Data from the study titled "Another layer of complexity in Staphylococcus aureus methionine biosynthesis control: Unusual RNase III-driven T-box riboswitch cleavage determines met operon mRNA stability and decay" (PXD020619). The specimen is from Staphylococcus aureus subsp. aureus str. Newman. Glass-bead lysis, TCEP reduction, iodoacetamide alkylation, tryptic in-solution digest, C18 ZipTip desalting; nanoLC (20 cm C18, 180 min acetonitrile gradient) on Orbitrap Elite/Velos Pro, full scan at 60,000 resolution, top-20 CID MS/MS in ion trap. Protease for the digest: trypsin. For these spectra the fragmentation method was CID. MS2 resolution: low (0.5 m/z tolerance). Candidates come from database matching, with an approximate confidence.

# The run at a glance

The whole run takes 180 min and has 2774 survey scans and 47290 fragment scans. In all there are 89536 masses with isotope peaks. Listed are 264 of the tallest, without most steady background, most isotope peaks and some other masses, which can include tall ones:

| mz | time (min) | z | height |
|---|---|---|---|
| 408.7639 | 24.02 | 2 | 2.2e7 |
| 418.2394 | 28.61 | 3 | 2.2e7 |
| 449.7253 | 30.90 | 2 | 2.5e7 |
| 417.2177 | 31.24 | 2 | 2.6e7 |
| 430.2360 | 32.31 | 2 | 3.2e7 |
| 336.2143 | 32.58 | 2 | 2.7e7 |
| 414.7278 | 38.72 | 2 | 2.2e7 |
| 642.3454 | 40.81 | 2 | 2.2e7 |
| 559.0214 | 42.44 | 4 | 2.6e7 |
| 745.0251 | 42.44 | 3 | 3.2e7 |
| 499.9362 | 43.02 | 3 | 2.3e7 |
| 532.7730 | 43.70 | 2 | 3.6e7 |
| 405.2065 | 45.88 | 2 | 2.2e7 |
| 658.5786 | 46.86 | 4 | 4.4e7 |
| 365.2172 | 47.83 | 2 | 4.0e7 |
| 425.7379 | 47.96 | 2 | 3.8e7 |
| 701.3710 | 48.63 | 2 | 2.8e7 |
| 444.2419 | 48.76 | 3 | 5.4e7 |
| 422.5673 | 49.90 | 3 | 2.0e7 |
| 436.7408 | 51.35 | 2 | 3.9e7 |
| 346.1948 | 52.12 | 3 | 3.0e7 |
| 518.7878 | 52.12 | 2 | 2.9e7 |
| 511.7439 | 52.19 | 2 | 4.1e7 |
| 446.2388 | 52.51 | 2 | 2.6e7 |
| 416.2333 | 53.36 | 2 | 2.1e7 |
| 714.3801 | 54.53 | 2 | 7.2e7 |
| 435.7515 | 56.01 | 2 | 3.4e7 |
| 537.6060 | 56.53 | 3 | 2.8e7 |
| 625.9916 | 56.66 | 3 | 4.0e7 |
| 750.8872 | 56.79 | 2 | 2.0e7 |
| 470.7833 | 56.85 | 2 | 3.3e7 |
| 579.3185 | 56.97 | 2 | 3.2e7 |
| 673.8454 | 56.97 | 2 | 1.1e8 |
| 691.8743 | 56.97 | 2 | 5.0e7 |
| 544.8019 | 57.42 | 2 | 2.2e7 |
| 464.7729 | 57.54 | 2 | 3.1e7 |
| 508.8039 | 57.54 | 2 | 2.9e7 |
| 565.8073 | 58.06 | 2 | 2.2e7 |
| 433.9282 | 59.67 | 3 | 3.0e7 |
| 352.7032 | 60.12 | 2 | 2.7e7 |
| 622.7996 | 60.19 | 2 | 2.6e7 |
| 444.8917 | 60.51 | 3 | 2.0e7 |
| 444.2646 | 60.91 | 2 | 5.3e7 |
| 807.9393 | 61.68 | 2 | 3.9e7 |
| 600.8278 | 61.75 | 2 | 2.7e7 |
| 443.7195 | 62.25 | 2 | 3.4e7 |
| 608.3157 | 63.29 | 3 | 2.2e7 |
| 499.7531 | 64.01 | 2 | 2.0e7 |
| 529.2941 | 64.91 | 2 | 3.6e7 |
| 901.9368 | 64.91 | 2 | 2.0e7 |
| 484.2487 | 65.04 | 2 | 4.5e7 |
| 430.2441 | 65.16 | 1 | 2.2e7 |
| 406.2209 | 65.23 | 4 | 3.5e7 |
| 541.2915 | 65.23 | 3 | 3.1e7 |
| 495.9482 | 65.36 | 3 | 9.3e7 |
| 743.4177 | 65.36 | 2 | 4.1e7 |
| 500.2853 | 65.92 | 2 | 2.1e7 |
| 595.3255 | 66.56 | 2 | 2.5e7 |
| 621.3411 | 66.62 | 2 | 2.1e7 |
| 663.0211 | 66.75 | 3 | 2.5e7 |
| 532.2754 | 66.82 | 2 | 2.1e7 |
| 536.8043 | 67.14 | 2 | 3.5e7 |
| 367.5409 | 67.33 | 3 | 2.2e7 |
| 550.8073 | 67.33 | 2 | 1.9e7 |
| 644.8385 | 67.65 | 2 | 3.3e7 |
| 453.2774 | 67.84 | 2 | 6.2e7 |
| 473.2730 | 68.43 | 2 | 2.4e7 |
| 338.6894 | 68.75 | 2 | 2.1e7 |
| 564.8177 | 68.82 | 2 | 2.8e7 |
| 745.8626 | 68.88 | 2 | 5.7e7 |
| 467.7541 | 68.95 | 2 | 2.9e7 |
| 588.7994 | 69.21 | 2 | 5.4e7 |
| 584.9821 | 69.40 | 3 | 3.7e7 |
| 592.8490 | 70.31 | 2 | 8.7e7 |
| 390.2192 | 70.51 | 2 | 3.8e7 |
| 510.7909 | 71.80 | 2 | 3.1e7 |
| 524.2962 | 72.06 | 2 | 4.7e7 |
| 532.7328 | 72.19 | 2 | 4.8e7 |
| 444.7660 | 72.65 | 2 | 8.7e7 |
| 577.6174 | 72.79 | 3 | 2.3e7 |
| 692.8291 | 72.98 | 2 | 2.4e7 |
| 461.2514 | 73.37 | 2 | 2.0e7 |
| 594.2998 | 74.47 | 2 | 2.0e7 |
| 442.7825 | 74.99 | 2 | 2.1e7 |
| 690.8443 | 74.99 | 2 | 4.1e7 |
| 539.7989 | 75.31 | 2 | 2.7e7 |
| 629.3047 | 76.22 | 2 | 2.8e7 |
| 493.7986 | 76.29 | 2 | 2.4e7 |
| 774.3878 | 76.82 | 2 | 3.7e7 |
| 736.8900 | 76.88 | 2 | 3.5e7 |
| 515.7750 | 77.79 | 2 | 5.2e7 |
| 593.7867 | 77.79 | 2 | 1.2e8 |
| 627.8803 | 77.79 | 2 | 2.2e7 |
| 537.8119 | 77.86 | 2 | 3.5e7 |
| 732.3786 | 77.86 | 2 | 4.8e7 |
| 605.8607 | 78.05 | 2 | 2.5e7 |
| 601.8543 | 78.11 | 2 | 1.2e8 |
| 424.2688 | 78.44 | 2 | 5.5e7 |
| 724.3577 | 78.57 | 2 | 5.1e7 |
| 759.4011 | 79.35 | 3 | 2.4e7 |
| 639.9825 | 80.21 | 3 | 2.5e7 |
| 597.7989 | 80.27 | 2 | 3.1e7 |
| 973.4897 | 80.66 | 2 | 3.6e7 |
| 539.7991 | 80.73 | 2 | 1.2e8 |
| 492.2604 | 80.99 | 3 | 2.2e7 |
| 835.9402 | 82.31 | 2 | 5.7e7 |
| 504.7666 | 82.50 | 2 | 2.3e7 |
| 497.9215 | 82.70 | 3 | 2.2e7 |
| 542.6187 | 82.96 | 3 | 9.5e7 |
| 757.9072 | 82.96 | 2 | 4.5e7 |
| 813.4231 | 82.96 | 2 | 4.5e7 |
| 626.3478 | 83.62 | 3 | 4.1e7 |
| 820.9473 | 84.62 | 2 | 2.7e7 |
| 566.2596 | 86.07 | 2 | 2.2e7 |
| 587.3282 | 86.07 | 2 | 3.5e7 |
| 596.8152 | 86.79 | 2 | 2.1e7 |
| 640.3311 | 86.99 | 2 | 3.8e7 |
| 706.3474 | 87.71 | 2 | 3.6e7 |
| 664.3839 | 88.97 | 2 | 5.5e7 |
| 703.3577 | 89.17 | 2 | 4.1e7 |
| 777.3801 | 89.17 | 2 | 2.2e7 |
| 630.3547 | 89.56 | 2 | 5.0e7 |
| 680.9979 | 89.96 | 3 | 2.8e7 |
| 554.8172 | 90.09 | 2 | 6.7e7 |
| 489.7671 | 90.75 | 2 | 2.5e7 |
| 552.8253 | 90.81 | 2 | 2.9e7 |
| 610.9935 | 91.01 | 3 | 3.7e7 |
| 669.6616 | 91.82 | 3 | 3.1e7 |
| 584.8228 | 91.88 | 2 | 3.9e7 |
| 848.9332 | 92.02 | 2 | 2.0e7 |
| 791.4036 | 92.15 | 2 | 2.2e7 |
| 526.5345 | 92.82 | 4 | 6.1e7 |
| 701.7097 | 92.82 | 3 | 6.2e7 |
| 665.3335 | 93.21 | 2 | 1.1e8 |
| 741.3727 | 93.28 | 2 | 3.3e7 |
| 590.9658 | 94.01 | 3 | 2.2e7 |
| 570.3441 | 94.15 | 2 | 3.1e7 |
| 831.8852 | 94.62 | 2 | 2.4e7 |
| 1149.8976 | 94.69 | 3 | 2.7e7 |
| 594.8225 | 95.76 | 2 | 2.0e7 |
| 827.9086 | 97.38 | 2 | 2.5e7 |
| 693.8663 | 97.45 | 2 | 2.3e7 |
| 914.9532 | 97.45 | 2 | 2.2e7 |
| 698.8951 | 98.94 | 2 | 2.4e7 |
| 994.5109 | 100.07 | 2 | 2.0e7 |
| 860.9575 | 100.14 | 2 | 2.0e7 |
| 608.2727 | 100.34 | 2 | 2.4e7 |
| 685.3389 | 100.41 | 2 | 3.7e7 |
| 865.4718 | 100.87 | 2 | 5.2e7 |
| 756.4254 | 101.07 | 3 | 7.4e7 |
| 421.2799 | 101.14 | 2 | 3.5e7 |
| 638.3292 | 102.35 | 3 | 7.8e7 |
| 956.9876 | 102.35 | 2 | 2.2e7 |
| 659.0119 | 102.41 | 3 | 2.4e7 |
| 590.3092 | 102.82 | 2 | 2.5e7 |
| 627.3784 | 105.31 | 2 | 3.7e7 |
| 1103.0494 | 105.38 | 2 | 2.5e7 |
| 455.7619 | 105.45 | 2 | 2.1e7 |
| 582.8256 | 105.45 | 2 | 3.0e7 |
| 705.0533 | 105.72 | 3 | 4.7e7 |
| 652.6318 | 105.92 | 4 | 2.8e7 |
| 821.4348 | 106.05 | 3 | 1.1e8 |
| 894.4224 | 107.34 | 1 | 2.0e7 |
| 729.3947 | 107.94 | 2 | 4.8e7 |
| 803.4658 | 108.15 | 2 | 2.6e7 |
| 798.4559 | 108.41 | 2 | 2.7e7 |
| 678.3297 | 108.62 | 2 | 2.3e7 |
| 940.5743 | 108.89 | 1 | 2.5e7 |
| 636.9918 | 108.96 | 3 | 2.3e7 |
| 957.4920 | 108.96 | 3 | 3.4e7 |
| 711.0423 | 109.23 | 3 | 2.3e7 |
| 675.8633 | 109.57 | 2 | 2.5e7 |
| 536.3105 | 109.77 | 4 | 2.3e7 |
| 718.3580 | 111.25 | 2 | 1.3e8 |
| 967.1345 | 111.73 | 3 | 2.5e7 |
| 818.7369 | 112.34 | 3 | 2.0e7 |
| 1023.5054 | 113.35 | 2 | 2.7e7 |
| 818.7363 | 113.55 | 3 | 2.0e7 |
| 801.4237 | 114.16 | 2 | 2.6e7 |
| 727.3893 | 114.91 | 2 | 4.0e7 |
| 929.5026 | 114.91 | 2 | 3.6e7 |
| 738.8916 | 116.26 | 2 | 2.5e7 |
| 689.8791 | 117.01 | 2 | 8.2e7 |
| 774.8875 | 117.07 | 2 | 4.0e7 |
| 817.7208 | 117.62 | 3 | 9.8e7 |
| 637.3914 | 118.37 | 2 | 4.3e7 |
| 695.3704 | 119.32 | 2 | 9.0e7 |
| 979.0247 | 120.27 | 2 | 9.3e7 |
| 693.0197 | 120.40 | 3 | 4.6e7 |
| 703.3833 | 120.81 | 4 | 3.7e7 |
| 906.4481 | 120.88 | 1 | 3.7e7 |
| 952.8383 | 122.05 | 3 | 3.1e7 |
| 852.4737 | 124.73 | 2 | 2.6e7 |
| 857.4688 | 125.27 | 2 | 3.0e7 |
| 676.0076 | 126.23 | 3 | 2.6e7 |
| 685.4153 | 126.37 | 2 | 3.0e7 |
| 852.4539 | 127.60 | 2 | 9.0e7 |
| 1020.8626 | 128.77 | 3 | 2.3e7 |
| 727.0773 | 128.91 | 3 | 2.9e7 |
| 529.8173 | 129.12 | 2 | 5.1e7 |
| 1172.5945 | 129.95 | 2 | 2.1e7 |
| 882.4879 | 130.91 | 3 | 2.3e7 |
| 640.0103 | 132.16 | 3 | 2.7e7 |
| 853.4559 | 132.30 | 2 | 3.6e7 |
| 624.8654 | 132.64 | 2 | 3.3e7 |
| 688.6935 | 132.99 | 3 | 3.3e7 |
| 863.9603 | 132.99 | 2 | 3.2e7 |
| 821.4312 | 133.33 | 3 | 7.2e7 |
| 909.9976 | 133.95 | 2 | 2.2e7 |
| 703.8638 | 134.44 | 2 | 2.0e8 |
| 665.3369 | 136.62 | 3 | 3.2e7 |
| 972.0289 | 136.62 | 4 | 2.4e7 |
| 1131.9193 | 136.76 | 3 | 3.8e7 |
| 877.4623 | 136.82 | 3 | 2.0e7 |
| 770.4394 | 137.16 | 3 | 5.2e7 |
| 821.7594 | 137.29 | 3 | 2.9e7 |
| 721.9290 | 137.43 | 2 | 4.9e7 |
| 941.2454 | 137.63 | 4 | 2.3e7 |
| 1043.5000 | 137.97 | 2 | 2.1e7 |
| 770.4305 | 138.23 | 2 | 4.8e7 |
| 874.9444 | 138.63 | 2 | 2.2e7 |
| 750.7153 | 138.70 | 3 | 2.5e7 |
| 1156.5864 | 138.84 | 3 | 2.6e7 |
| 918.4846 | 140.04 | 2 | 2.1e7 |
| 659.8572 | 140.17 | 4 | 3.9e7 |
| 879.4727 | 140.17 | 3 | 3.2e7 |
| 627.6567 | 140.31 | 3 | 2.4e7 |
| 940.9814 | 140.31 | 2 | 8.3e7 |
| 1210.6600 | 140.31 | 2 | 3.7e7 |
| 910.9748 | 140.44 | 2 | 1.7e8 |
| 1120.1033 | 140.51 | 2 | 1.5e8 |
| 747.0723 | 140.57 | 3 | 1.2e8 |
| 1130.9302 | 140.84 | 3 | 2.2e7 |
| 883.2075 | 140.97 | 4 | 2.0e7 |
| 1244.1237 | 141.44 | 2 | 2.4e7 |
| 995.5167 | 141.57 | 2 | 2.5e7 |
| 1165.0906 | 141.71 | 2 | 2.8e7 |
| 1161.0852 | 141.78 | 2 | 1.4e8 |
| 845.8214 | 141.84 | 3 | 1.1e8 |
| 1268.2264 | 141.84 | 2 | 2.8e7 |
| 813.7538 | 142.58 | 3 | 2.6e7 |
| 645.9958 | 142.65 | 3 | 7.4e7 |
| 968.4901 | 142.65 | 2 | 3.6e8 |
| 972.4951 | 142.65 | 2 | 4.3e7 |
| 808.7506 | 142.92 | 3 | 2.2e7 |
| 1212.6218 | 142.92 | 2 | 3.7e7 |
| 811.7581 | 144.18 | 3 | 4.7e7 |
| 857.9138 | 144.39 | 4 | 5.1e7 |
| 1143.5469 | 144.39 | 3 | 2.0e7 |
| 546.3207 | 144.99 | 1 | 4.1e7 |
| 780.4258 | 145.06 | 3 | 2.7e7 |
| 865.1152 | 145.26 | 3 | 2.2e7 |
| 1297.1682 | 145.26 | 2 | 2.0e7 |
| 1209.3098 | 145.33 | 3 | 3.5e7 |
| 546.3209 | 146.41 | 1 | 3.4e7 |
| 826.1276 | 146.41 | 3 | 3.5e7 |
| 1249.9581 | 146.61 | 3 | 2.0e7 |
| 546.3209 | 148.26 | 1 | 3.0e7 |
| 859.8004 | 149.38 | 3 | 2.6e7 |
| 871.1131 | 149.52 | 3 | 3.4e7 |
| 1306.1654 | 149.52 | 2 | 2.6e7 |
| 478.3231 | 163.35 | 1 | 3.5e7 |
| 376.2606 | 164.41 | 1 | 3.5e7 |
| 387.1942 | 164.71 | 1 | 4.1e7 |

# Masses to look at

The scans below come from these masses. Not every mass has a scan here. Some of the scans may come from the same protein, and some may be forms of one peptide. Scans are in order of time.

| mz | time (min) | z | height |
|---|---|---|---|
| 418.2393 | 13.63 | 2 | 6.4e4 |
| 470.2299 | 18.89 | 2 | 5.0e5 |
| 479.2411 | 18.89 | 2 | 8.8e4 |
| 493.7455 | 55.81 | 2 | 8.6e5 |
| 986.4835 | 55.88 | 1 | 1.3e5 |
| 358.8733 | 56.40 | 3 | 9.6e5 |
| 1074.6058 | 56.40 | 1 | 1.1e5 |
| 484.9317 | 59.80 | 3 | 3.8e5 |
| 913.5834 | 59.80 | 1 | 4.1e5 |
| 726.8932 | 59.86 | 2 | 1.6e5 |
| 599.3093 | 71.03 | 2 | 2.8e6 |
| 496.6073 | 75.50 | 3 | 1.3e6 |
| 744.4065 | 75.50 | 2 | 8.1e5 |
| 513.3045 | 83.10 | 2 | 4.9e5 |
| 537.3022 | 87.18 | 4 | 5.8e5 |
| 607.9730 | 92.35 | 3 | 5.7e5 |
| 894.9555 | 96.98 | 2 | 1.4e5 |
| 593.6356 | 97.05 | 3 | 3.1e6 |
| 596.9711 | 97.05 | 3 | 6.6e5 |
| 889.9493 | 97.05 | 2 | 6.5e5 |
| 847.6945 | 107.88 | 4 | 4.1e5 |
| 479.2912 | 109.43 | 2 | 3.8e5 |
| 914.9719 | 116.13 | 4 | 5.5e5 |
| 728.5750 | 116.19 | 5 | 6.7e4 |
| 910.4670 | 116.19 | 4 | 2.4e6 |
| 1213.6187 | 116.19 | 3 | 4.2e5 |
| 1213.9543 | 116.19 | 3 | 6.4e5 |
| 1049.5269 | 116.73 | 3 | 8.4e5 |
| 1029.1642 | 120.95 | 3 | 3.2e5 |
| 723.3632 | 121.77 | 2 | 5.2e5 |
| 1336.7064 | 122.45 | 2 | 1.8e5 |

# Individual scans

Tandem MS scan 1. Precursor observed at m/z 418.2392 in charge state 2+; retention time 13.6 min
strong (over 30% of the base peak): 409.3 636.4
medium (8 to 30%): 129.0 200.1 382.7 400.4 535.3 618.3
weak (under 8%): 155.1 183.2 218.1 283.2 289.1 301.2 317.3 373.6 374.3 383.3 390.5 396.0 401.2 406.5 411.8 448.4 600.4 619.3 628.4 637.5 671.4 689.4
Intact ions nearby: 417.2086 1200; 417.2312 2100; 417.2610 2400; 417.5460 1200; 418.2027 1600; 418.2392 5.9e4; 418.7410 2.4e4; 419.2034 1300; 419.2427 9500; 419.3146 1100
Peptide: AKTSMVAK
Estimated confidence: 0.99
Other possibilities: n/a
Source protein: Small ribosomal subunit protein uS14B (rpsZ, A6QJ79)
Fragment assignments: 129.0 -> y1-18, 200.1 -> b2, 218.1 -> y2, 317.3 -> y3, 382.7 -> y7^2, 409.3 -> precursor-18^2, 535.3 -> y5, 618.3 -> b6, 636.4 -> y6, 637.5 -> y6 M+1, 671.4 -> b7-18, 689.4 -> b7

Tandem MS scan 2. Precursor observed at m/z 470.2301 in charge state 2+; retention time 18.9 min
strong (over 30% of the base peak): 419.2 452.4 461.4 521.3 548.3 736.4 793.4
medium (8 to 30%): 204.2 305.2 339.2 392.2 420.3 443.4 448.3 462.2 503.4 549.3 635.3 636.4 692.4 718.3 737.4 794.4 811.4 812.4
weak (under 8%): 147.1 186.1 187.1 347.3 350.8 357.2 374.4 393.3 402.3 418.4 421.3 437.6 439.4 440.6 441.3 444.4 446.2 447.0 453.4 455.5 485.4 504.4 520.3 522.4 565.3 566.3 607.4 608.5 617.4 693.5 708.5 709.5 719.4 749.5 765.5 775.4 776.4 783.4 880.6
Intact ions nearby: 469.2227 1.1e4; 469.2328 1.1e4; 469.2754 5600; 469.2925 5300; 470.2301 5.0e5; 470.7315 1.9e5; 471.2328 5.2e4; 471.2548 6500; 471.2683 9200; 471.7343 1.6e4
Peptide: RFDESTGK
Estimated confidence: 0.99
Other possibilities: n/a
Source protein: Aspartyl/glutamyl-tRNA(Asn/Gln) amidotransferase subunit B (gatB, A6QIC7)
Fragment assignments: 147.1 -> y1, 186.1 -> y2-18, 204.2 -> y2, 305.2 -> y3, 392.2 -> y4, 393.3 -> y4 M+1, 402.3 -> b3-17, 419.2 -> b3, 420.3 -> b3 M+1, 461.4 -> precursor-18^2, 520.3 -> a4, 521.3 -> y5, 522.4 -> y5 M+1, 548.3 -> b4, 549.3 -> b4 M+1, 617.4 -> b5-18, 635.3 -> b5, 718.3 -> b6-18, 736.4 -> b6, 737.4 -> b6 M+1, 775.4 -> b7-18, 783.4 -> y7, 793.4 -> b7, 794.4 -> b7 M+1

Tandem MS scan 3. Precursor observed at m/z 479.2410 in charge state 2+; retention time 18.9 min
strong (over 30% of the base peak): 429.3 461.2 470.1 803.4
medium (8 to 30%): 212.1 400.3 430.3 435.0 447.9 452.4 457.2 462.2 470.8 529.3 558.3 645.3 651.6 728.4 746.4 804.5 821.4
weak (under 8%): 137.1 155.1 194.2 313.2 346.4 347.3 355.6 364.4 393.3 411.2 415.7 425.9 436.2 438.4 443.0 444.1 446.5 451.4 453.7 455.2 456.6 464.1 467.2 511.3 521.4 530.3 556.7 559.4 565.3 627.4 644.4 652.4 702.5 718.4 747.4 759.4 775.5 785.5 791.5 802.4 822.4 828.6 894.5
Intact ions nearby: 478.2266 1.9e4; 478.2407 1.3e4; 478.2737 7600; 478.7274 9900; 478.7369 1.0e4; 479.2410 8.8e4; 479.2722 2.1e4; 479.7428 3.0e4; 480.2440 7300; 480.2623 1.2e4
Peptide: R(+10)FDESTGK(+8)
Estimated confidence: 0.99
Other possibilities: n/a
Source protein: Aspartyl/glutamyl-tRNA(Asn/Gln) amidotransferase subunit B (gatB, A6QIC7)
Fragment assignments: 137.1 -> y1-18, 194.2 -> y2-18, 212.1 -> y2, 313.2 -> y3, 400.3 -> y4, 411.2 -> b3-18, 429.3 -> b3, 430.3 -> b3 M+1, 470.1 -> precursor-18^2, 511.3 -> y5-18, 529.3 -> y5, 558.3 -> b4, 559.4 -> b4 M+1, 644.4 -> y6, 645.3 -> b5, 718.4 -> a6, 728.4 -> b6-18, 746.4 -> b6, 747.4 -> b6 M+1, 785.5 -> b7-18, 791.5 -> y7, 803.4 -> b7, 804.5 -> b7 M+1

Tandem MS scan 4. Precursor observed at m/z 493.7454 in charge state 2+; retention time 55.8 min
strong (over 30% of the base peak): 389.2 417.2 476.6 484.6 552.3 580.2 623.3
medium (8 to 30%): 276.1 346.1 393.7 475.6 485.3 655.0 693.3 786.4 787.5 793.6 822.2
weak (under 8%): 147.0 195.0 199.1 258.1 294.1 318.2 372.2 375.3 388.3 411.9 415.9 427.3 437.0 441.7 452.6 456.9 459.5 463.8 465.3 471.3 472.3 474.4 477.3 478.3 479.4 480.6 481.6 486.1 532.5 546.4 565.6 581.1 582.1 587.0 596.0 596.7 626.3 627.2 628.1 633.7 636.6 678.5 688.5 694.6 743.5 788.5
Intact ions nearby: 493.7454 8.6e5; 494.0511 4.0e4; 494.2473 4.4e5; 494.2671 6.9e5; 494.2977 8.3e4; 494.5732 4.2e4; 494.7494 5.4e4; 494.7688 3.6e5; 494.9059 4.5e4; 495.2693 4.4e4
Peptide: EAYAYLEK
Estimated confidence: 0.98
Other possibilities: n/a
Source protein: Aspartyl/glutamyl-tRNA(Asn/Gln) amidotransferase subunit B (gatB, A6QIC7)
Fragment assignments: 147.0 -> y1, 258.1 -> y2-18, 276.1 -> y2, 346.1 -> b3-18, 372.2 -> y3-17, 389.2 -> y3, 393.7 -> y6^2, 417.2 -> b4-18, 484.6 -> precursor-18^2, 552.3 -> y4, 580.2 -> b5-18, 581.1 -> b5-18 M+1, 623.3 -> y5, 693.3 -> b6-18, 786.4 -> y6, 822.2 -> b7-18

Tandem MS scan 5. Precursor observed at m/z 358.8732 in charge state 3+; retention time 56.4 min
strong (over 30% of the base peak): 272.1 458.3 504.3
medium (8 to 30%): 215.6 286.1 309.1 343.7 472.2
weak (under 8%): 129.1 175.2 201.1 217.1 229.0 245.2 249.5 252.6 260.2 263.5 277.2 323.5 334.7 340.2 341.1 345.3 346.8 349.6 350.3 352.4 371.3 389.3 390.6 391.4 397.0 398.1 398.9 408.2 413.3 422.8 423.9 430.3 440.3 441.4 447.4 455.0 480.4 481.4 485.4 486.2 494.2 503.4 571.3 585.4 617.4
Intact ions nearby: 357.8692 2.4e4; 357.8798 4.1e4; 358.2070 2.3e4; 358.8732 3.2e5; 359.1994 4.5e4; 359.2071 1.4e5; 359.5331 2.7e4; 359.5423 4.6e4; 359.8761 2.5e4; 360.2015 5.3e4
Peptide: SKEIIDELK
Estimated confidence: 0.99
Other possibilities: n/a
Source protein: Translation initiation factor IF-2 (infB, A6QGG8)
Fragment assignments: 252.6 -> y4^2, 260.2 -> y2, 286.1 -> b5^2, 309.1 -> y5^2, 343.7 -> b6^2, 371.3 -> y3-18, 389.3 -> y3, 408.2 -> b7^2, 440.3 -> b4-18, 441.4 -> b4-18 M+1, 458.3 -> b4, 504.3 -> y4, 571.3 -> b5, 617.4 -> y5

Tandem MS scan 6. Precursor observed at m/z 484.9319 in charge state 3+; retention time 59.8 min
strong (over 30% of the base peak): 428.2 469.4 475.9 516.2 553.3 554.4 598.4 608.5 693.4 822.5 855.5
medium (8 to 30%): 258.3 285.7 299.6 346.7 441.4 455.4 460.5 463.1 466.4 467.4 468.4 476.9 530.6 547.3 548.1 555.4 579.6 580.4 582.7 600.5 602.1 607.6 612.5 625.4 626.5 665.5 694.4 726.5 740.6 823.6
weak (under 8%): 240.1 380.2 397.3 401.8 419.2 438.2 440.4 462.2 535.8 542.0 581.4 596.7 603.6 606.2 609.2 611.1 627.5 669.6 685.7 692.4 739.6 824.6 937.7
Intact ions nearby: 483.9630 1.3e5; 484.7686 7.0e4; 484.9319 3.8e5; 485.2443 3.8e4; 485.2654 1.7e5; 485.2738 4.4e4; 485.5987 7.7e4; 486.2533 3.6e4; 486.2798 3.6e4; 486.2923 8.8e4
Peptide: VRQTIPELPDER
Estimated confidence: 0.90
Other possibilities: n/a
Source protein: Aspartyl/glutamyl-tRNA(Asn/Gln) amidotransferase subunit B (gatB, A6QIC7)
Fragment assignments: 419.2 -> y3, 428.2 -> y7^2, 460.5 -> b8-18^2, 467.4 -> b4-18, 469.4 -> b8^2, 516.2 -> y4, 598.4 -> b5, 855.5 -> y7, 937.7 -> b8

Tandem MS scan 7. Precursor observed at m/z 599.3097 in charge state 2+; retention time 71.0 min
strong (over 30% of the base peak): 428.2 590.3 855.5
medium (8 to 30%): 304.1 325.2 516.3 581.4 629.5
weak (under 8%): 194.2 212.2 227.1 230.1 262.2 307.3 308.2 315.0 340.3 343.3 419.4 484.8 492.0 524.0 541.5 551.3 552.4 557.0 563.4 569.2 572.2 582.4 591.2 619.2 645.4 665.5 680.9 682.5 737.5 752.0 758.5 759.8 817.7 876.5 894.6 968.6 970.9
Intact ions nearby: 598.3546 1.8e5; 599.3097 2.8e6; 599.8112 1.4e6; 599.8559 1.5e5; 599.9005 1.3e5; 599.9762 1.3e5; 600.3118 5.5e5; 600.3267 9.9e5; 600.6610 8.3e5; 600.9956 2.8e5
Compared with scan 6, the neutral mass is about 255.17 Da lighter. Shared peaks include scan 6's y4, y7 and y7^2. Shifted by that mass: scan 6's b5 to 343.3 (b3 here), b8 to 682.5 (b6 here).
Peptide: QTIPELPDER
Estimated confidence: 0.99
Other possibilities: n/a
Source protein: Aspartyl/glutamyl-tRNA(Asn/Gln) amidotransferase subunit B (gatB, A6QIC7)
Fragment assignments: 230.1 -> b2, 304.1 -> y2, 325.2 -> b3-18, 343.3 -> b3, 428.2 -> y7^2, 484.8 -> y8^2, 516.3 -> y4, 552.4 -> b5-17, 590.3 -> precursor-18^2, 629.5 -> y5, 665.5 -> b6-17, 682.5 -> b6, 855.5 -> y7, 876.5 -> b8-18, 894.6 -> b8, 968.6 -> y8

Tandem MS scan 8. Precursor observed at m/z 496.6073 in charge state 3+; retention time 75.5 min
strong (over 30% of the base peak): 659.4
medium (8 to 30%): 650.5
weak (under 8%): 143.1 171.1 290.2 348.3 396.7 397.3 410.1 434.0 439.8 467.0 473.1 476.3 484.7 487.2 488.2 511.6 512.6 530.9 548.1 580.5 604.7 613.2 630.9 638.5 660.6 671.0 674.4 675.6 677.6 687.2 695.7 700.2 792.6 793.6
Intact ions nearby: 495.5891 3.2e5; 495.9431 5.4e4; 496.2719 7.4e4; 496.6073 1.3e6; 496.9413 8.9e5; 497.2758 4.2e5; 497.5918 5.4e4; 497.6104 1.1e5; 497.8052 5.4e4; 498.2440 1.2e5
Peptide: AVGTVIEAELDKSR
Estimated confidence: 0.90
Other possibilities: n/a
Source protein: Translation initiation factor IF-2 (infB, A6QGG8)
Fragment assignments: 171.1 -> b2, 488.2 -> y4-17, 530.9 -> y9^2, 580.5 -> y10^2, 630.9 -> y11^2, 650.5 -> y12-18^2, 659.4 -> y12^2

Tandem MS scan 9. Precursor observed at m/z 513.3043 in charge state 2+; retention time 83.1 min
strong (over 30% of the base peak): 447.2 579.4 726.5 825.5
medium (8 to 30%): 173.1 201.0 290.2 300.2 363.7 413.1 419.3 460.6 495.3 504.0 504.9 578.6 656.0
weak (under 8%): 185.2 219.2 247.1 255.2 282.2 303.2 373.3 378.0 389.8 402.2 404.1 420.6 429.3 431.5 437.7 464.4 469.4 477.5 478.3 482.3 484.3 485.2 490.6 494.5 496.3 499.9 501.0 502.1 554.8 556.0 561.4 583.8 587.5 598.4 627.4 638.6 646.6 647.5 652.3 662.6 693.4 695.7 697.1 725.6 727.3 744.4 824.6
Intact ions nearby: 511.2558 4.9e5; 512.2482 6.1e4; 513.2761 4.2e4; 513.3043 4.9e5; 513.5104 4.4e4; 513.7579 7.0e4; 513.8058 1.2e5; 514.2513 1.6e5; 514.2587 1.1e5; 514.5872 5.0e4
Peptide: SLVFR(+10)LDR(+10)
Estimated confidence: 0.95
Other possibilities: n/a
Source protein: Phage protease (NCTC10702_00613, A0A380EEU7)
Fragment assignments: 173.1 -> a2, 185.2 -> y1, 201.0 -> b2, 290.2 -> y4^2, 300.2 -> y2 or b3, 363.7 -> y5^2 or b6^2, 413.1 -> y3 or y6^2, 419.3 -> a4, 429.3 -> b4-18, 447.2 -> b4, 561.4 -> y4-18, 579.4 -> y4, 726.5 -> y5, 727.3 -> y5 M+1, 825.5 -> y6

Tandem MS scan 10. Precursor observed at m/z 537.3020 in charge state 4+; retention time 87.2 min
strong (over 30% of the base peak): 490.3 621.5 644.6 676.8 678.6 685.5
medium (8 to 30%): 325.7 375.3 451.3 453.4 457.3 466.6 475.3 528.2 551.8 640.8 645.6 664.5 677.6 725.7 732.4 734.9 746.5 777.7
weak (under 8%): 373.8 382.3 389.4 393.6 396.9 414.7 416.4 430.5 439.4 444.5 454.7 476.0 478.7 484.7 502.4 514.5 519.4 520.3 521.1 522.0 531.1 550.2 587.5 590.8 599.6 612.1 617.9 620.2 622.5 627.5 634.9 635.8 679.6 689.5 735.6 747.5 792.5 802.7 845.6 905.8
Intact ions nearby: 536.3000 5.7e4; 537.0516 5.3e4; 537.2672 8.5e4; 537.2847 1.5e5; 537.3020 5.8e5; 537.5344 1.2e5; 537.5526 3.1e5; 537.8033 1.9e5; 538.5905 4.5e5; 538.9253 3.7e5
Peptide: IIR(+10)DGIVQYEGELDTLK(+8)R(+10)
Estimated confidence: 0.99
Other possibilities: n/a
Source protein: Translation initiation factor IF-2 (infB, A6QGG8)
Fragment assignments: 325.7 -> y5^2, 375.3 -> b3-18, 453.4 -> b8^2, 457.3 -> y11^3, 475.3 -> y8^2, 490.3 -> y12^3 or b4-18, 528.2 -> y13^3, 621.5 -> y10^2, 640.8 -> y16^3, 678.6 -> y17^3 or b6, 685.5 -> y11^2, 734.9 -> y12^2, 746.5 -> y6-17, 747.5 -> y6-17 M+1, 777.7 -> b7

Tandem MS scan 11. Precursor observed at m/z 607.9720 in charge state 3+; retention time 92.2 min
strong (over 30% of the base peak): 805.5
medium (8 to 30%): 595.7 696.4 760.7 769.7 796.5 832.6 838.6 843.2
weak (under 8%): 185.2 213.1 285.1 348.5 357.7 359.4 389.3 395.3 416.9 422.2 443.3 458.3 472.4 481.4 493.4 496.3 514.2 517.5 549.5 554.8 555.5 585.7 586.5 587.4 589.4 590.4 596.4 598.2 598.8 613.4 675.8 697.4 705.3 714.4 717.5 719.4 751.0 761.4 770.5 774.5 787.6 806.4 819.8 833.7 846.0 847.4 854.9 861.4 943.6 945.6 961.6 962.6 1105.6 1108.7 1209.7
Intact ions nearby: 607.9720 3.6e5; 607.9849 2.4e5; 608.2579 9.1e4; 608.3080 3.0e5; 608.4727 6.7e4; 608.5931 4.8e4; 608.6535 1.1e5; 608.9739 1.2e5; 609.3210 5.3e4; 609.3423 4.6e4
Peptide: EGDVIEAFEMVE(cam)IKR
Estimated confidence: 0.30
Other possibilities: EGDVIEAFEMVEIK(cam)R (0.25); EGDVIEAFEM(cam)VEIKR (0.15)
Source protein: Translation initiation factor IF-2 (infB, A6QGG8), if the peptide is right
Fragment assignments (first sequence): 481.4 -> y7^2, 514.2 -> b5, 590.4 -> y9^2, 696.4 -> b7-18, 697.4 -> b7-18 M+1, 714.4 -> b7, 760.7 -> b13^2, 832.6 -> y6, 833.7 -> y6 M+1, 861.4 -> b8, 961.6 -> y7, 962.6 -> y7 M+1, 1108.7 -> y8

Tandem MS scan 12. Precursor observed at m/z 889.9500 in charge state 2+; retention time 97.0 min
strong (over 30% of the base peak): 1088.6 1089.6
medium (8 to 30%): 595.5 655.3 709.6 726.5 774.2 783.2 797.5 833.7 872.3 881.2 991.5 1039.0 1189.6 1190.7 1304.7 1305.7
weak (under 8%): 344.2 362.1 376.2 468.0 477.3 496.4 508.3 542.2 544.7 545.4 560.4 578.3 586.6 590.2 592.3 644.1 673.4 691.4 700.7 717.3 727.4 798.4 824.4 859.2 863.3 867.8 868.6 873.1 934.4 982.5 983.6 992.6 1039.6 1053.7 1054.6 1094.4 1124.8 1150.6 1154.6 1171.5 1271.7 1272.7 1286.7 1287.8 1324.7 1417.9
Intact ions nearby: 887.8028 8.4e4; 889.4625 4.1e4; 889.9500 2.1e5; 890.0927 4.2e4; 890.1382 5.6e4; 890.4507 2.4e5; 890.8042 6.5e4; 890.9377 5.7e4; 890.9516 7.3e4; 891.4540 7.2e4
Peptide: ITFLDTPGHAAFTTMR
Estimated confidence: 0.99
Other possibilities: n/a
Source protein: Translation initiation factor IF-2 (infB, A6QGG8)
Fragment assignments: 344.2 -> b3-18, 362.1 -> b3, 468.0 -> y8^2, 496.4 -> y9^2, 508.3 -> y4, 590.2 -> b5, 595.5 -> y11^2, 655.3 -> y5, 673.4 -> b6-18, 691.4 -> b6, 709.6 -> y13^2, 726.5 -> y6, 727.4 -> y6 M+1, 774.2 -> y14-18^2, 783.2 -> y14^2, 797.5 -> y7, 798.4 -> y7 M+1, 833.7 -> y15^2, 881.2 -> precursor-18^2, 934.4 -> y8, 982.5 -> b9, 983.6 -> b9 M+1, 991.5 -> y9, 992.6 -> y9 M+1, 1053.7 -> b10, 1054.6 -> b10 M+1, 1088.6 -> y10, 1089.6 -> y10 M+1, 1124.8 -> b11, 1189.6 -> y11, 1190.7 -> y11 M+1, 1271.7 -> b12, 1272.7 -> b12 M+1, 1286.7 -> y12-18, 1287.8 -> y12-18 M+1, 1304.7 -> y12, 1305.7 -> y12 M+1, 1417.9 -> y13

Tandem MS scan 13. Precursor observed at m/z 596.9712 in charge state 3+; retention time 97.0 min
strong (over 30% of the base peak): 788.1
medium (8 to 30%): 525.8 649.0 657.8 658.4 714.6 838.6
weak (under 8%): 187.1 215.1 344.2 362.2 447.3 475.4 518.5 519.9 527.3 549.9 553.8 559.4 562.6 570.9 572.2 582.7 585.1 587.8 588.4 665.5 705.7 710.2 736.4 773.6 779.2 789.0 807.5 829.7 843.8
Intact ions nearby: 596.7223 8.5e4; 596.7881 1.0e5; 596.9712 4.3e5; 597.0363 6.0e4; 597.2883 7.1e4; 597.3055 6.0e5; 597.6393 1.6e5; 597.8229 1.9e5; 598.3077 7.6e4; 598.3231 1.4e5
Compared with scan 12, the neutral mass is about 10.01 Da heavier. Moved by the same mass, divided by the ion's charge: scan 12's y13^2 to 714.6, y14^2 to 788.1, y15^2 to 838.6.
Peptide: ITFLDTPGHAAFTTMR(+10)
Estimated confidence: 0.99
Other possibilities: n/a
Source protein: Translation initiation factor IF-2 (infB, A6QGG8)
Fragment assignments: 215.1 -> b2, 344.2 -> b3-18, 525.8 -> y14^3, 549.9 -> y10^2, 559.4 -> y15^3, 649.0 -> y12-18^2, 657.8 -> y12^2, 714.6 -> y13^2, 788.1 -> y14^2, 838.6 -> y15^2

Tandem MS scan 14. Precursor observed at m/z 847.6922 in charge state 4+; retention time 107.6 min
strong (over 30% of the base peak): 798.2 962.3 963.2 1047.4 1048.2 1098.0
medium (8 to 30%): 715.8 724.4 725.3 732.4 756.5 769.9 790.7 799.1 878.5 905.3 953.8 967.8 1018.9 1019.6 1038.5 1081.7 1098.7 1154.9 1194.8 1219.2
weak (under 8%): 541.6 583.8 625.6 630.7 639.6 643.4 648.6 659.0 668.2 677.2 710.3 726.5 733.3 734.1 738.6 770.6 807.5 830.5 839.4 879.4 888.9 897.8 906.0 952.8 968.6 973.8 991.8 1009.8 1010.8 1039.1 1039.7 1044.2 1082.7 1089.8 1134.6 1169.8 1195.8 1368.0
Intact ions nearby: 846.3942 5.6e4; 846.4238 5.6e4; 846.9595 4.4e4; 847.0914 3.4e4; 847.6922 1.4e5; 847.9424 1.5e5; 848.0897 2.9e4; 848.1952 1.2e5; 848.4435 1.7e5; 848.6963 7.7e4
Peptide: IKTAGPSTPVEITGINDVPQAGDRFVVFSDEK
Estimated confidence: 0.90
Other possibilities: n/a
Source protein: Translation initiation factor IF-2 (infB, A6QGG8)
Fragment assignments: 724.4 -> y6, 732.4 -> y20^3, 756.5 -> b8, 769.9 -> y21^3, 790.7 -> b16^2, 798.2 -> y14^2, 878.5 -> y24^3, 897.8 -> b18^2, 905.3 -> y16^2, 962.3 -> y17^2, 1018.9 -> y18^2, 1047.4 -> y19^2, 1081.7 -> b11, 1082.7 -> b11 M+1, 1098.0 -> y20^2, 1194.8 -> b12, 1195.8 -> b12 M+1

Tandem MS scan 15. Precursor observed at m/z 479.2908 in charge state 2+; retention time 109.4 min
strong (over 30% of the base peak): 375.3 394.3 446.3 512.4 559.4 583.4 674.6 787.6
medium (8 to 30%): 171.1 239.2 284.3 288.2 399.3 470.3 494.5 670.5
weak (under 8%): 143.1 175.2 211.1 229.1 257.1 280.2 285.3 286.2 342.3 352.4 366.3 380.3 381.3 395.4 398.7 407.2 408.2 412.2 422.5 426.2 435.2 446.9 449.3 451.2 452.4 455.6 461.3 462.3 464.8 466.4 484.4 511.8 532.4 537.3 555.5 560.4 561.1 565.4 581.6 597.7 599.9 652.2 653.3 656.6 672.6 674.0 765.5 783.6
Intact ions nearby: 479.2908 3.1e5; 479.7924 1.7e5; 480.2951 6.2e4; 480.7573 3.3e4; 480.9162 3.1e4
Peptide: GLLDIASIR
Estimated confidence: 0.99
Other possibilities: n/a
Source protein: Uncharacterized protein (NWMN_1289, A0A0H3K8G8)
Fragment assignments: 171.1 -> b2, 175.2 -> y1, 284.3 -> b3, 288.2 -> y2, 375.3 -> y3, 381.3 -> b4-18, 394.3 -> y7^2, 399.3 -> b4, 446.3 -> y4, 470.3 -> precursor-18^2, 484.4 -> a5, 494.5 -> b5-18, 512.4 -> b5, 559.4 -> y5, 560.4 -> y5 M+1, 565.4 -> b6-18, 583.4 -> b6, 670.5 -> b7, 674.6 -> y6, 765.5 -> b8-18, 783.6 -> b8, 787.6 -> y7

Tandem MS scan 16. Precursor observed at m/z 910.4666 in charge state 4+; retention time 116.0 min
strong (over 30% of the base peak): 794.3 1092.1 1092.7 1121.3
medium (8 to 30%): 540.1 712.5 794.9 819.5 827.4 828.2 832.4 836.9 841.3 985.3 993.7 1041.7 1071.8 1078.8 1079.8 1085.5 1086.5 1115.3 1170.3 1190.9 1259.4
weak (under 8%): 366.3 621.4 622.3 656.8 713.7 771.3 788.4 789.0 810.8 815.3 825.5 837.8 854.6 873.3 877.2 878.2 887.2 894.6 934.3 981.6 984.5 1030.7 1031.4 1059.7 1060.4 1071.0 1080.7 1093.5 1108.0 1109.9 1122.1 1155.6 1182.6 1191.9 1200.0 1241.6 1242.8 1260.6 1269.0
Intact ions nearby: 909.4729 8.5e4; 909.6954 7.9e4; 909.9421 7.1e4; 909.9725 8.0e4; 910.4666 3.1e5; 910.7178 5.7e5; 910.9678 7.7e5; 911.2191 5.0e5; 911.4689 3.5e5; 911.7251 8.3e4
Peptide: MFSPSPAHFGAEPNSNTNVIDLAYPGVLPVVNKR
Estimated confidence: 0.99
Other possibilities: n/a
Source protein: Aspartyl/glutamyl-tRNA(Asn/Gln) amidotransferase subunit B (gatB, A6QIC7)
Fragment assignments: 366.3 -> b3, 540.1 -> y10^2, 712.5 -> y6, 794.3 -> y22^3, 825.5 -> y7, 934.3 -> y17^2, 981.6 -> y9, 993.7 -> b19^2, 1078.8 -> y10, 1079.8 -> y10 M+1, 1085.5 -> y20^2, 1092.1 -> y31^3, 1121.3 -> y32^3, 1170.3 -> y33^3, 1190.9 -> y22^2, 1259.4 -> b12, 1260.6 -> b12 M+1

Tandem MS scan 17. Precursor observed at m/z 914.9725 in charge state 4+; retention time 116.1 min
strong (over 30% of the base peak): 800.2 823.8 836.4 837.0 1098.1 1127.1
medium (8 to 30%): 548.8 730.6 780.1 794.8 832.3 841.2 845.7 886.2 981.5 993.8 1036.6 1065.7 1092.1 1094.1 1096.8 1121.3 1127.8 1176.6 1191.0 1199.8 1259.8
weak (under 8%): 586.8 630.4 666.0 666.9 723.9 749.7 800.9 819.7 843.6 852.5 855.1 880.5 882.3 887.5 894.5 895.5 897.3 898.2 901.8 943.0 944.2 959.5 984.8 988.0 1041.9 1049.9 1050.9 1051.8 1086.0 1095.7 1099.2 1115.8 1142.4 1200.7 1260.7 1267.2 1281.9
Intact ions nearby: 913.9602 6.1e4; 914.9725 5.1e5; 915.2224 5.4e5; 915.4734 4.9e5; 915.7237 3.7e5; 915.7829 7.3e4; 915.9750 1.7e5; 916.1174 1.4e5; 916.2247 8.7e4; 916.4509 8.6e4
Against scan 16, the neutral mass is about 18.02 Da heavier. Shifted by that mass, divided by the ion's charge: scan 16's y6 to 730.6, y7 to 843.6, y10 to 1096.8, y20^2 to 1094.1, y22^3 to 800.2.
Peptide: MFSPSPAHFGAEPNSNTNVIDLAYPGVLPVVNK(+8)R(+10)
Estimated confidence: 0.99
Other possibilities: n/a
Source protein: Aspartyl/glutamyl-tRNA(Asn/Gln) amidotransferase subunit B (gatB, A6QIC7)
Fragment assignments: 730.6 -> y6, 800.2 -> y22^3, 836.4 -> b16^2 or y15^2, 843.6 -> y7, 886.2 -> y25^3 or y16^2, 944.2 -> b18^2, 993.8 -> y18^2 or b19^2, 1050.9 -> y19^2, 1065.7 -> y30^3, 1094.1 -> y20^2, 1096.8 -> y10, 1098.1 -> y31^3, 1127.1 -> y32^3, 1199.8 -> b23^2 or y22^2, 1259.8 -> y11 or b12

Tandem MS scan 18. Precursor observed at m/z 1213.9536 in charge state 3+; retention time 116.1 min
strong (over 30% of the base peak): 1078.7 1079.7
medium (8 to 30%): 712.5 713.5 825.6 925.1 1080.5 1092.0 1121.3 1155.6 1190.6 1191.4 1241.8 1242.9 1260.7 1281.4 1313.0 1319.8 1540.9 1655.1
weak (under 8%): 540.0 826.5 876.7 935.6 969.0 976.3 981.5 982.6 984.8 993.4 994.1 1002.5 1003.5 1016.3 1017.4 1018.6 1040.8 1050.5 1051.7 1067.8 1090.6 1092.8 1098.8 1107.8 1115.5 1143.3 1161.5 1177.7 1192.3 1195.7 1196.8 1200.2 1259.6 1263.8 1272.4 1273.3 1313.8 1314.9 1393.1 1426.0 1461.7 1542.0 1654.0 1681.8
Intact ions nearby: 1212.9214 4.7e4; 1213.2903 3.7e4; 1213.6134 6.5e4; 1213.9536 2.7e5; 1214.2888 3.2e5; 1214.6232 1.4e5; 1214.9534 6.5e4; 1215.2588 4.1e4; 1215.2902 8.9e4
Peptide: MFSPSPAHFGAEPNSN(deam)TNVIDLAYPGVLPVVNKR
Estimated confidence: 0.30
Other possibilities: MFSPSPAHFGAEPNSNTNVIDLAYPGVLPVVNKR via the M+1 peak (0.20); MFSPSPAHFGAEPNSNTN(deam)VIDLAYPGVLPVVNKR (0.20); MFSPSPAHFGAEPN(deam)SNTNVIDLAYPGVLPVVNKR (0.15)
Source protein: Aspartyl/glutamyl-tRNA(Asn/Gln) amidotransferase subunit B (gatB, A6QIC7)
Fragment assignments (first sequence): 540.0 -> y10^2, 712.5 -> y6, 713.5 -> y6 M+1, 825.6 -> y7, 826.5 -> y7 M+1, 925.1 -> y17-18^2, 981.5 -> y9, 982.6 -> y9 M+1, 994.1 -> b19^2, 1002.5 -> b9, 1050.5 -> b20^2, 1078.7 -> y10, 1079.7 -> y10 M+1, 1121.3 -> y32^3, 1155.6 -> b22-18^2, 1191.4 -> y22^2, 1200.2 -> b23^2, 1241.8 -> y11, 1242.9 -> y11 M+1, 1259.6 -> b12, 1281.4 -> b24^2, 1313.0 -> y12, 1313.8 -> y12 M+1, 1319.8 -> y25^2, 1426.0 -> y13, 1461.7 -> y27^2, 1540.9 -> y14, 1542.0 -> y14 M+1, 1654.0 -> y15, 1655.1 -> y15 M+1

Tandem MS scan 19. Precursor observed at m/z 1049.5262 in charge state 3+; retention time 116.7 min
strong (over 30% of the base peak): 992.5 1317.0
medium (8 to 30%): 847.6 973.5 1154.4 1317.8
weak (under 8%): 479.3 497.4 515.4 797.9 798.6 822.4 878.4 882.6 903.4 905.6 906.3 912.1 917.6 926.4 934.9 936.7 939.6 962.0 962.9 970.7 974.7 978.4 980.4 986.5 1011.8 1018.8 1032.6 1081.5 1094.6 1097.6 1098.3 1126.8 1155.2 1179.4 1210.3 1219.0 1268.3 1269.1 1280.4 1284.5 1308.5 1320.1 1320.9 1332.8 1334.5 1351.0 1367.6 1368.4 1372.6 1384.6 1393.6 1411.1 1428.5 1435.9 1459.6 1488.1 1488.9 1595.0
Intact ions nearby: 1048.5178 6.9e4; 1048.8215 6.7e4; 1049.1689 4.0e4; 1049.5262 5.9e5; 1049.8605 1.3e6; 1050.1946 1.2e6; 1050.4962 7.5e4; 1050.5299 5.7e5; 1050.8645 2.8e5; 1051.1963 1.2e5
Against scan 14, this peptide measures about 241.18 Da lighter. The peaks in common include scan 14's y14^2, y17^2, y18^2, y20^2 and y24^3.
Peptide: TAGPSTPVEITGINDVPQAGDRFVVFSDEK
Estimated confidence: 0.99
Other possibilities: n/a
Source protein: Translation initiation factor IF-2 (infB, A6QGG8)
Fragment assignments: 797.9 -> y14^2, 847.6 -> y15^2, 878.4 -> y24^3, 962.0 -> y17^2, 973.5 -> y27^3, 992.5 -> y28^3, 1018.8 -> y18^2, 1097.6 -> y20^2, 1154.4 -> y21^2, 1219.0 -> y22^2, 1268.3 -> y23^2, 1317.0 -> y24^2, 1367.6 -> y25^2, 1459.6 -> y27^2, 1488.1 -> y28^2

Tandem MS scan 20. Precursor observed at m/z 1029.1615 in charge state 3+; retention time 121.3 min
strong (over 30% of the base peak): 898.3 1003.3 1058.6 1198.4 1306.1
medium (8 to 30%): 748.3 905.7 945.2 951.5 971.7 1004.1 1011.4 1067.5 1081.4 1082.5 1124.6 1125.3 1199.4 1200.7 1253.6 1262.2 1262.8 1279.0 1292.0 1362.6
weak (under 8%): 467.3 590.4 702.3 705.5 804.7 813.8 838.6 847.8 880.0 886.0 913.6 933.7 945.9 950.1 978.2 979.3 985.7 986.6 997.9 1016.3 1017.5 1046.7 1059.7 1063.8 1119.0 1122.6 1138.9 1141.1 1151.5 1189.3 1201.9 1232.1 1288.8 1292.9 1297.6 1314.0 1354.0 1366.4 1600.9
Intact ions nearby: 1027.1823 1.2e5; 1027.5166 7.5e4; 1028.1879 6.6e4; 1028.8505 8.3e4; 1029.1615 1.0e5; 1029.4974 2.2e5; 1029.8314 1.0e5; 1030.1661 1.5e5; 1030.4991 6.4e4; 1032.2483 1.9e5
Peptide: AYQISQFDQPIGENGYIDIEVDGETKR
Estimated confidence: 0.99
Other possibilities: n/a
Source protein: Aspartyl/glutamyl-tRNA(Asn/Gln) amidotransferase subunit B (gatB, A6QIC7)
Fragment assignments: 467.3 -> y8^2, 590.4 -> y5, 705.5 -> y6, 748.3 -> y13^2, 838.6 -> b7, 898.3 -> y16^2, 951.5 -> y25^3, 1003.3 -> y18^2, 1011.4 -> b18-18^2, 1046.7 -> y9, 1067.5 -> y19^2, 1081.4 -> b9, 1124.6 -> y20^2, 1198.4 -> y21^2, 1253.6 -> y22-17^2 or y22-18^2, 1262.2 -> y22^2, 1306.1 -> y23^2, 1362.6 -> y24^2

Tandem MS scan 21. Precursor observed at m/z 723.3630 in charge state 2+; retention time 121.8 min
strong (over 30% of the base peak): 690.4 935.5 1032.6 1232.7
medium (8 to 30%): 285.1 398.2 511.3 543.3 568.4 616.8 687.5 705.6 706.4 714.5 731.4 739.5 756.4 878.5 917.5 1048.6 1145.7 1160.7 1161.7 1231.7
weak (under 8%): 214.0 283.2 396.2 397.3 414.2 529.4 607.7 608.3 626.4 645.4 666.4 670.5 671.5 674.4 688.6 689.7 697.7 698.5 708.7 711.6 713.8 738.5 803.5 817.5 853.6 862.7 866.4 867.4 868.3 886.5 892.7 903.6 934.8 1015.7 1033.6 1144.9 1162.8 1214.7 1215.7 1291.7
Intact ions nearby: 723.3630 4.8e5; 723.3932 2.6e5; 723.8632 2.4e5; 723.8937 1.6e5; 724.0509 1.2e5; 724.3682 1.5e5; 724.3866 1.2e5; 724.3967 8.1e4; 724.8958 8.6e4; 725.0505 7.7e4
Peptide: NVSLDNLFEQMK(+8)
Estimated confidence: 0.99
Other possibilities: n/a
Source protein: Translation initiation factor IF-2 (infB, A6QGG8)
Fragment assignments: 214.0 -> b2, 283.2 -> b3-18, 511.3 -> b5-18, 529.4 -> b5, 543.3 -> y4, 616.8 -> y10^2, 626.4 -> b6-17, 666.4 -> y11^2, 690.4 -> y5, 714.5 -> precursor-18^2, 738.5 -> b7-18, 739.5 -> b7-17, 756.4 -> b7, 803.5 -> y6, 886.5 -> b8-17, 903.6 -> b8, 917.5 -> y7, 1032.6 -> y8, 1033.6 -> y8 M+1, 1145.7 -> y9, 1160.7 -> b10, 1214.7 -> y10-18, 1215.7 -> y10-17, 1232.7 -> y10, 1291.7 -> b11

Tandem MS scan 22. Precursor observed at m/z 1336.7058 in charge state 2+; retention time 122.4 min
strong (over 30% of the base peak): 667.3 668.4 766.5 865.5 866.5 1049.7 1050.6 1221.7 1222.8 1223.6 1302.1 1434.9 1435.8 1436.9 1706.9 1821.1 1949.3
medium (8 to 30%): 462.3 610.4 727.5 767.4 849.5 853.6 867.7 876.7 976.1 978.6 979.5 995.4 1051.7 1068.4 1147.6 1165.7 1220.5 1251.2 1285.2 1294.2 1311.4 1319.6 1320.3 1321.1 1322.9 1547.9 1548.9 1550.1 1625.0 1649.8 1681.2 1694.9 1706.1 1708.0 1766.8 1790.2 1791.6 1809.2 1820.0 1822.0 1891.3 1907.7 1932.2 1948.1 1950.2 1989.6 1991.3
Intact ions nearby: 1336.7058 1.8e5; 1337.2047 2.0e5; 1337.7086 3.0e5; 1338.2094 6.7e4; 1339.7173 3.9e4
Peptide: GPSASLLVQNGTLNVGDAIVVGNTYGR
Estimated confidence: 0.98
Other possibilities: n/a
Source protein: Translation initiation factor IF-2 (infB, A6QGG8)
Fragment assignments: 610.4 -> y5, 667.3 -> y6, 766.5 -> y7, 767.4 -> y7 M+1, 853.6 -> b9, 865.5 -> y8, 866.5 -> y8 M+1, 978.6 -> y9, 979.5 -> y9 M+1, 1049.7 -> y10, 1050.6 -> y10 M+1, 1147.6 -> y11-17, 1221.7 -> y12, 1434.9 -> y14, 1435.8 -> y14 M+1, 1547.9 -> y15, 1548.9 -> y15 M+1, 1694.9 -> b18, 1706.1 -> y17, 1820.0 -> y18, 1948.1 -> y19

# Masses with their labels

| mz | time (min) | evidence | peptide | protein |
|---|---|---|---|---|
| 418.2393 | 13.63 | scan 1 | AKTSMVAK | rpsZ |
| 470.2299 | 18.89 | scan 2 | RFDESTGK | gatB |
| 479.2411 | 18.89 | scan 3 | R(+10)FDESTGK(+8) | gatB |
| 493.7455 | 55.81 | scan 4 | EAYAYLEK | gatB |
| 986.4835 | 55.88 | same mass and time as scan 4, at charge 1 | EAYAYLEK | gatB |
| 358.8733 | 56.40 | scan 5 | SKEIIDELK | infB |
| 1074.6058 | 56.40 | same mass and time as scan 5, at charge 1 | SKEIIDELK | infB |
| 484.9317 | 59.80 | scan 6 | VRQTIPELPDER | gatB |
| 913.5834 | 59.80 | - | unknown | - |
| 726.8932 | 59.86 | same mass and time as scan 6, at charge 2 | VRQTIPELPDER | gatB |
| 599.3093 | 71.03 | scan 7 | QTIPELPDER | gatB |
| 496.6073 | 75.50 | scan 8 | AVGTVIEAELDKSR | infB |
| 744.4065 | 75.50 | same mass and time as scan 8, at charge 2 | AVGTVIEAELDKSR | infB |
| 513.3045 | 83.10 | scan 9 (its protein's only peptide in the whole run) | SLVFR(+10)LDR(+10) | Phage protease (A0A380EEU7) (rests on one peptide) |
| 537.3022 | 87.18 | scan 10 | IIR(+10)DGIVQYEGELDTLK(+8)R(+10) | infB |
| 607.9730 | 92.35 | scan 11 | EGDVIEAFEMVE(cam)IKR (only a guess) | infB, if the peptide is right |
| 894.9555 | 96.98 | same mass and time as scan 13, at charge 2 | ITFLDTPGHAAFTTMR(+10) | infB |
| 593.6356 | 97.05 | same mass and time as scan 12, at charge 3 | ITFLDTPGHAAFTTMR | infB |
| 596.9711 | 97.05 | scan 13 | ITFLDTPGHAAFTTMR(+10) | infB |
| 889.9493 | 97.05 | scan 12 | ITFLDTPGHAAFTTMR | infB |
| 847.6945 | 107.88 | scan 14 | IKTAGPSTPVEITGINDVPQAGDRFVVFSDEK | infB |
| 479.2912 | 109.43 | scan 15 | GLLDIASIR | Uncharacterized protein (A0A0H3K8G8) |
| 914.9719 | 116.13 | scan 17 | MFSPSPAHFGAEPNSNTNVIDLAYPGVLPVVNK(+8)R(+10) | gatB |
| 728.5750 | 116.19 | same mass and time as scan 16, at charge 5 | MFSPSPAHFGAEPNSNTNVIDLAYPGVLPVVNKR | gatB |
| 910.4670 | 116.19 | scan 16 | MFSPSPAHFGAEPNSNTNVIDLAYPGVLPVVNKR | gatB |
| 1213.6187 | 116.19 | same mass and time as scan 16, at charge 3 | MFSPSPAHFGAEPNSNTNVIDLAYPGVLPVVNKR | gatB |
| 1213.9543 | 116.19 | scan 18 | MFSPSPAHFGAEPNSN(deam)TNVIDLAYPGVLPVVNKR (modification uncertain) | gatB |
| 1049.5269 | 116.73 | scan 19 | TAGPSTPVEITGINDVPQAGDRFVVFSDEK | infB |
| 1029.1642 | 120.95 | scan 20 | AYQISQFDQPIGENGYIDIEVDGETKR | gatB |
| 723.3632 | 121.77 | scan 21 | NVSLDNLFEQMK(+8) | infB |
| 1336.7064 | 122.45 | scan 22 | GPSASLLVQNGTLNVGDAIVVGNTYGR | infB |

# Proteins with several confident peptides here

- Scans 2, 3, 4, 6, 7, 16, 17, 18 and 20: 6 peptides of Aspartyl/glutamyl-tRNA(Asn/Gln) amidotransferase subunit B (gatB, A6QIC7). These scans cover residues 21-54, 89-115, 162-169, 247-254 and 288-299 of its 475 residues.
- Scans 5, 8, 10, 12, 13, 14, 19, 21 and 22: 8 peptides of Translation initiation factor IF-2 (infB, A6QGG8). These scans cover residues 17-25, 258-273, 383-423, 435-466, 489-500 and 648-665 of its 705 residues. Scan 11 may belong here too.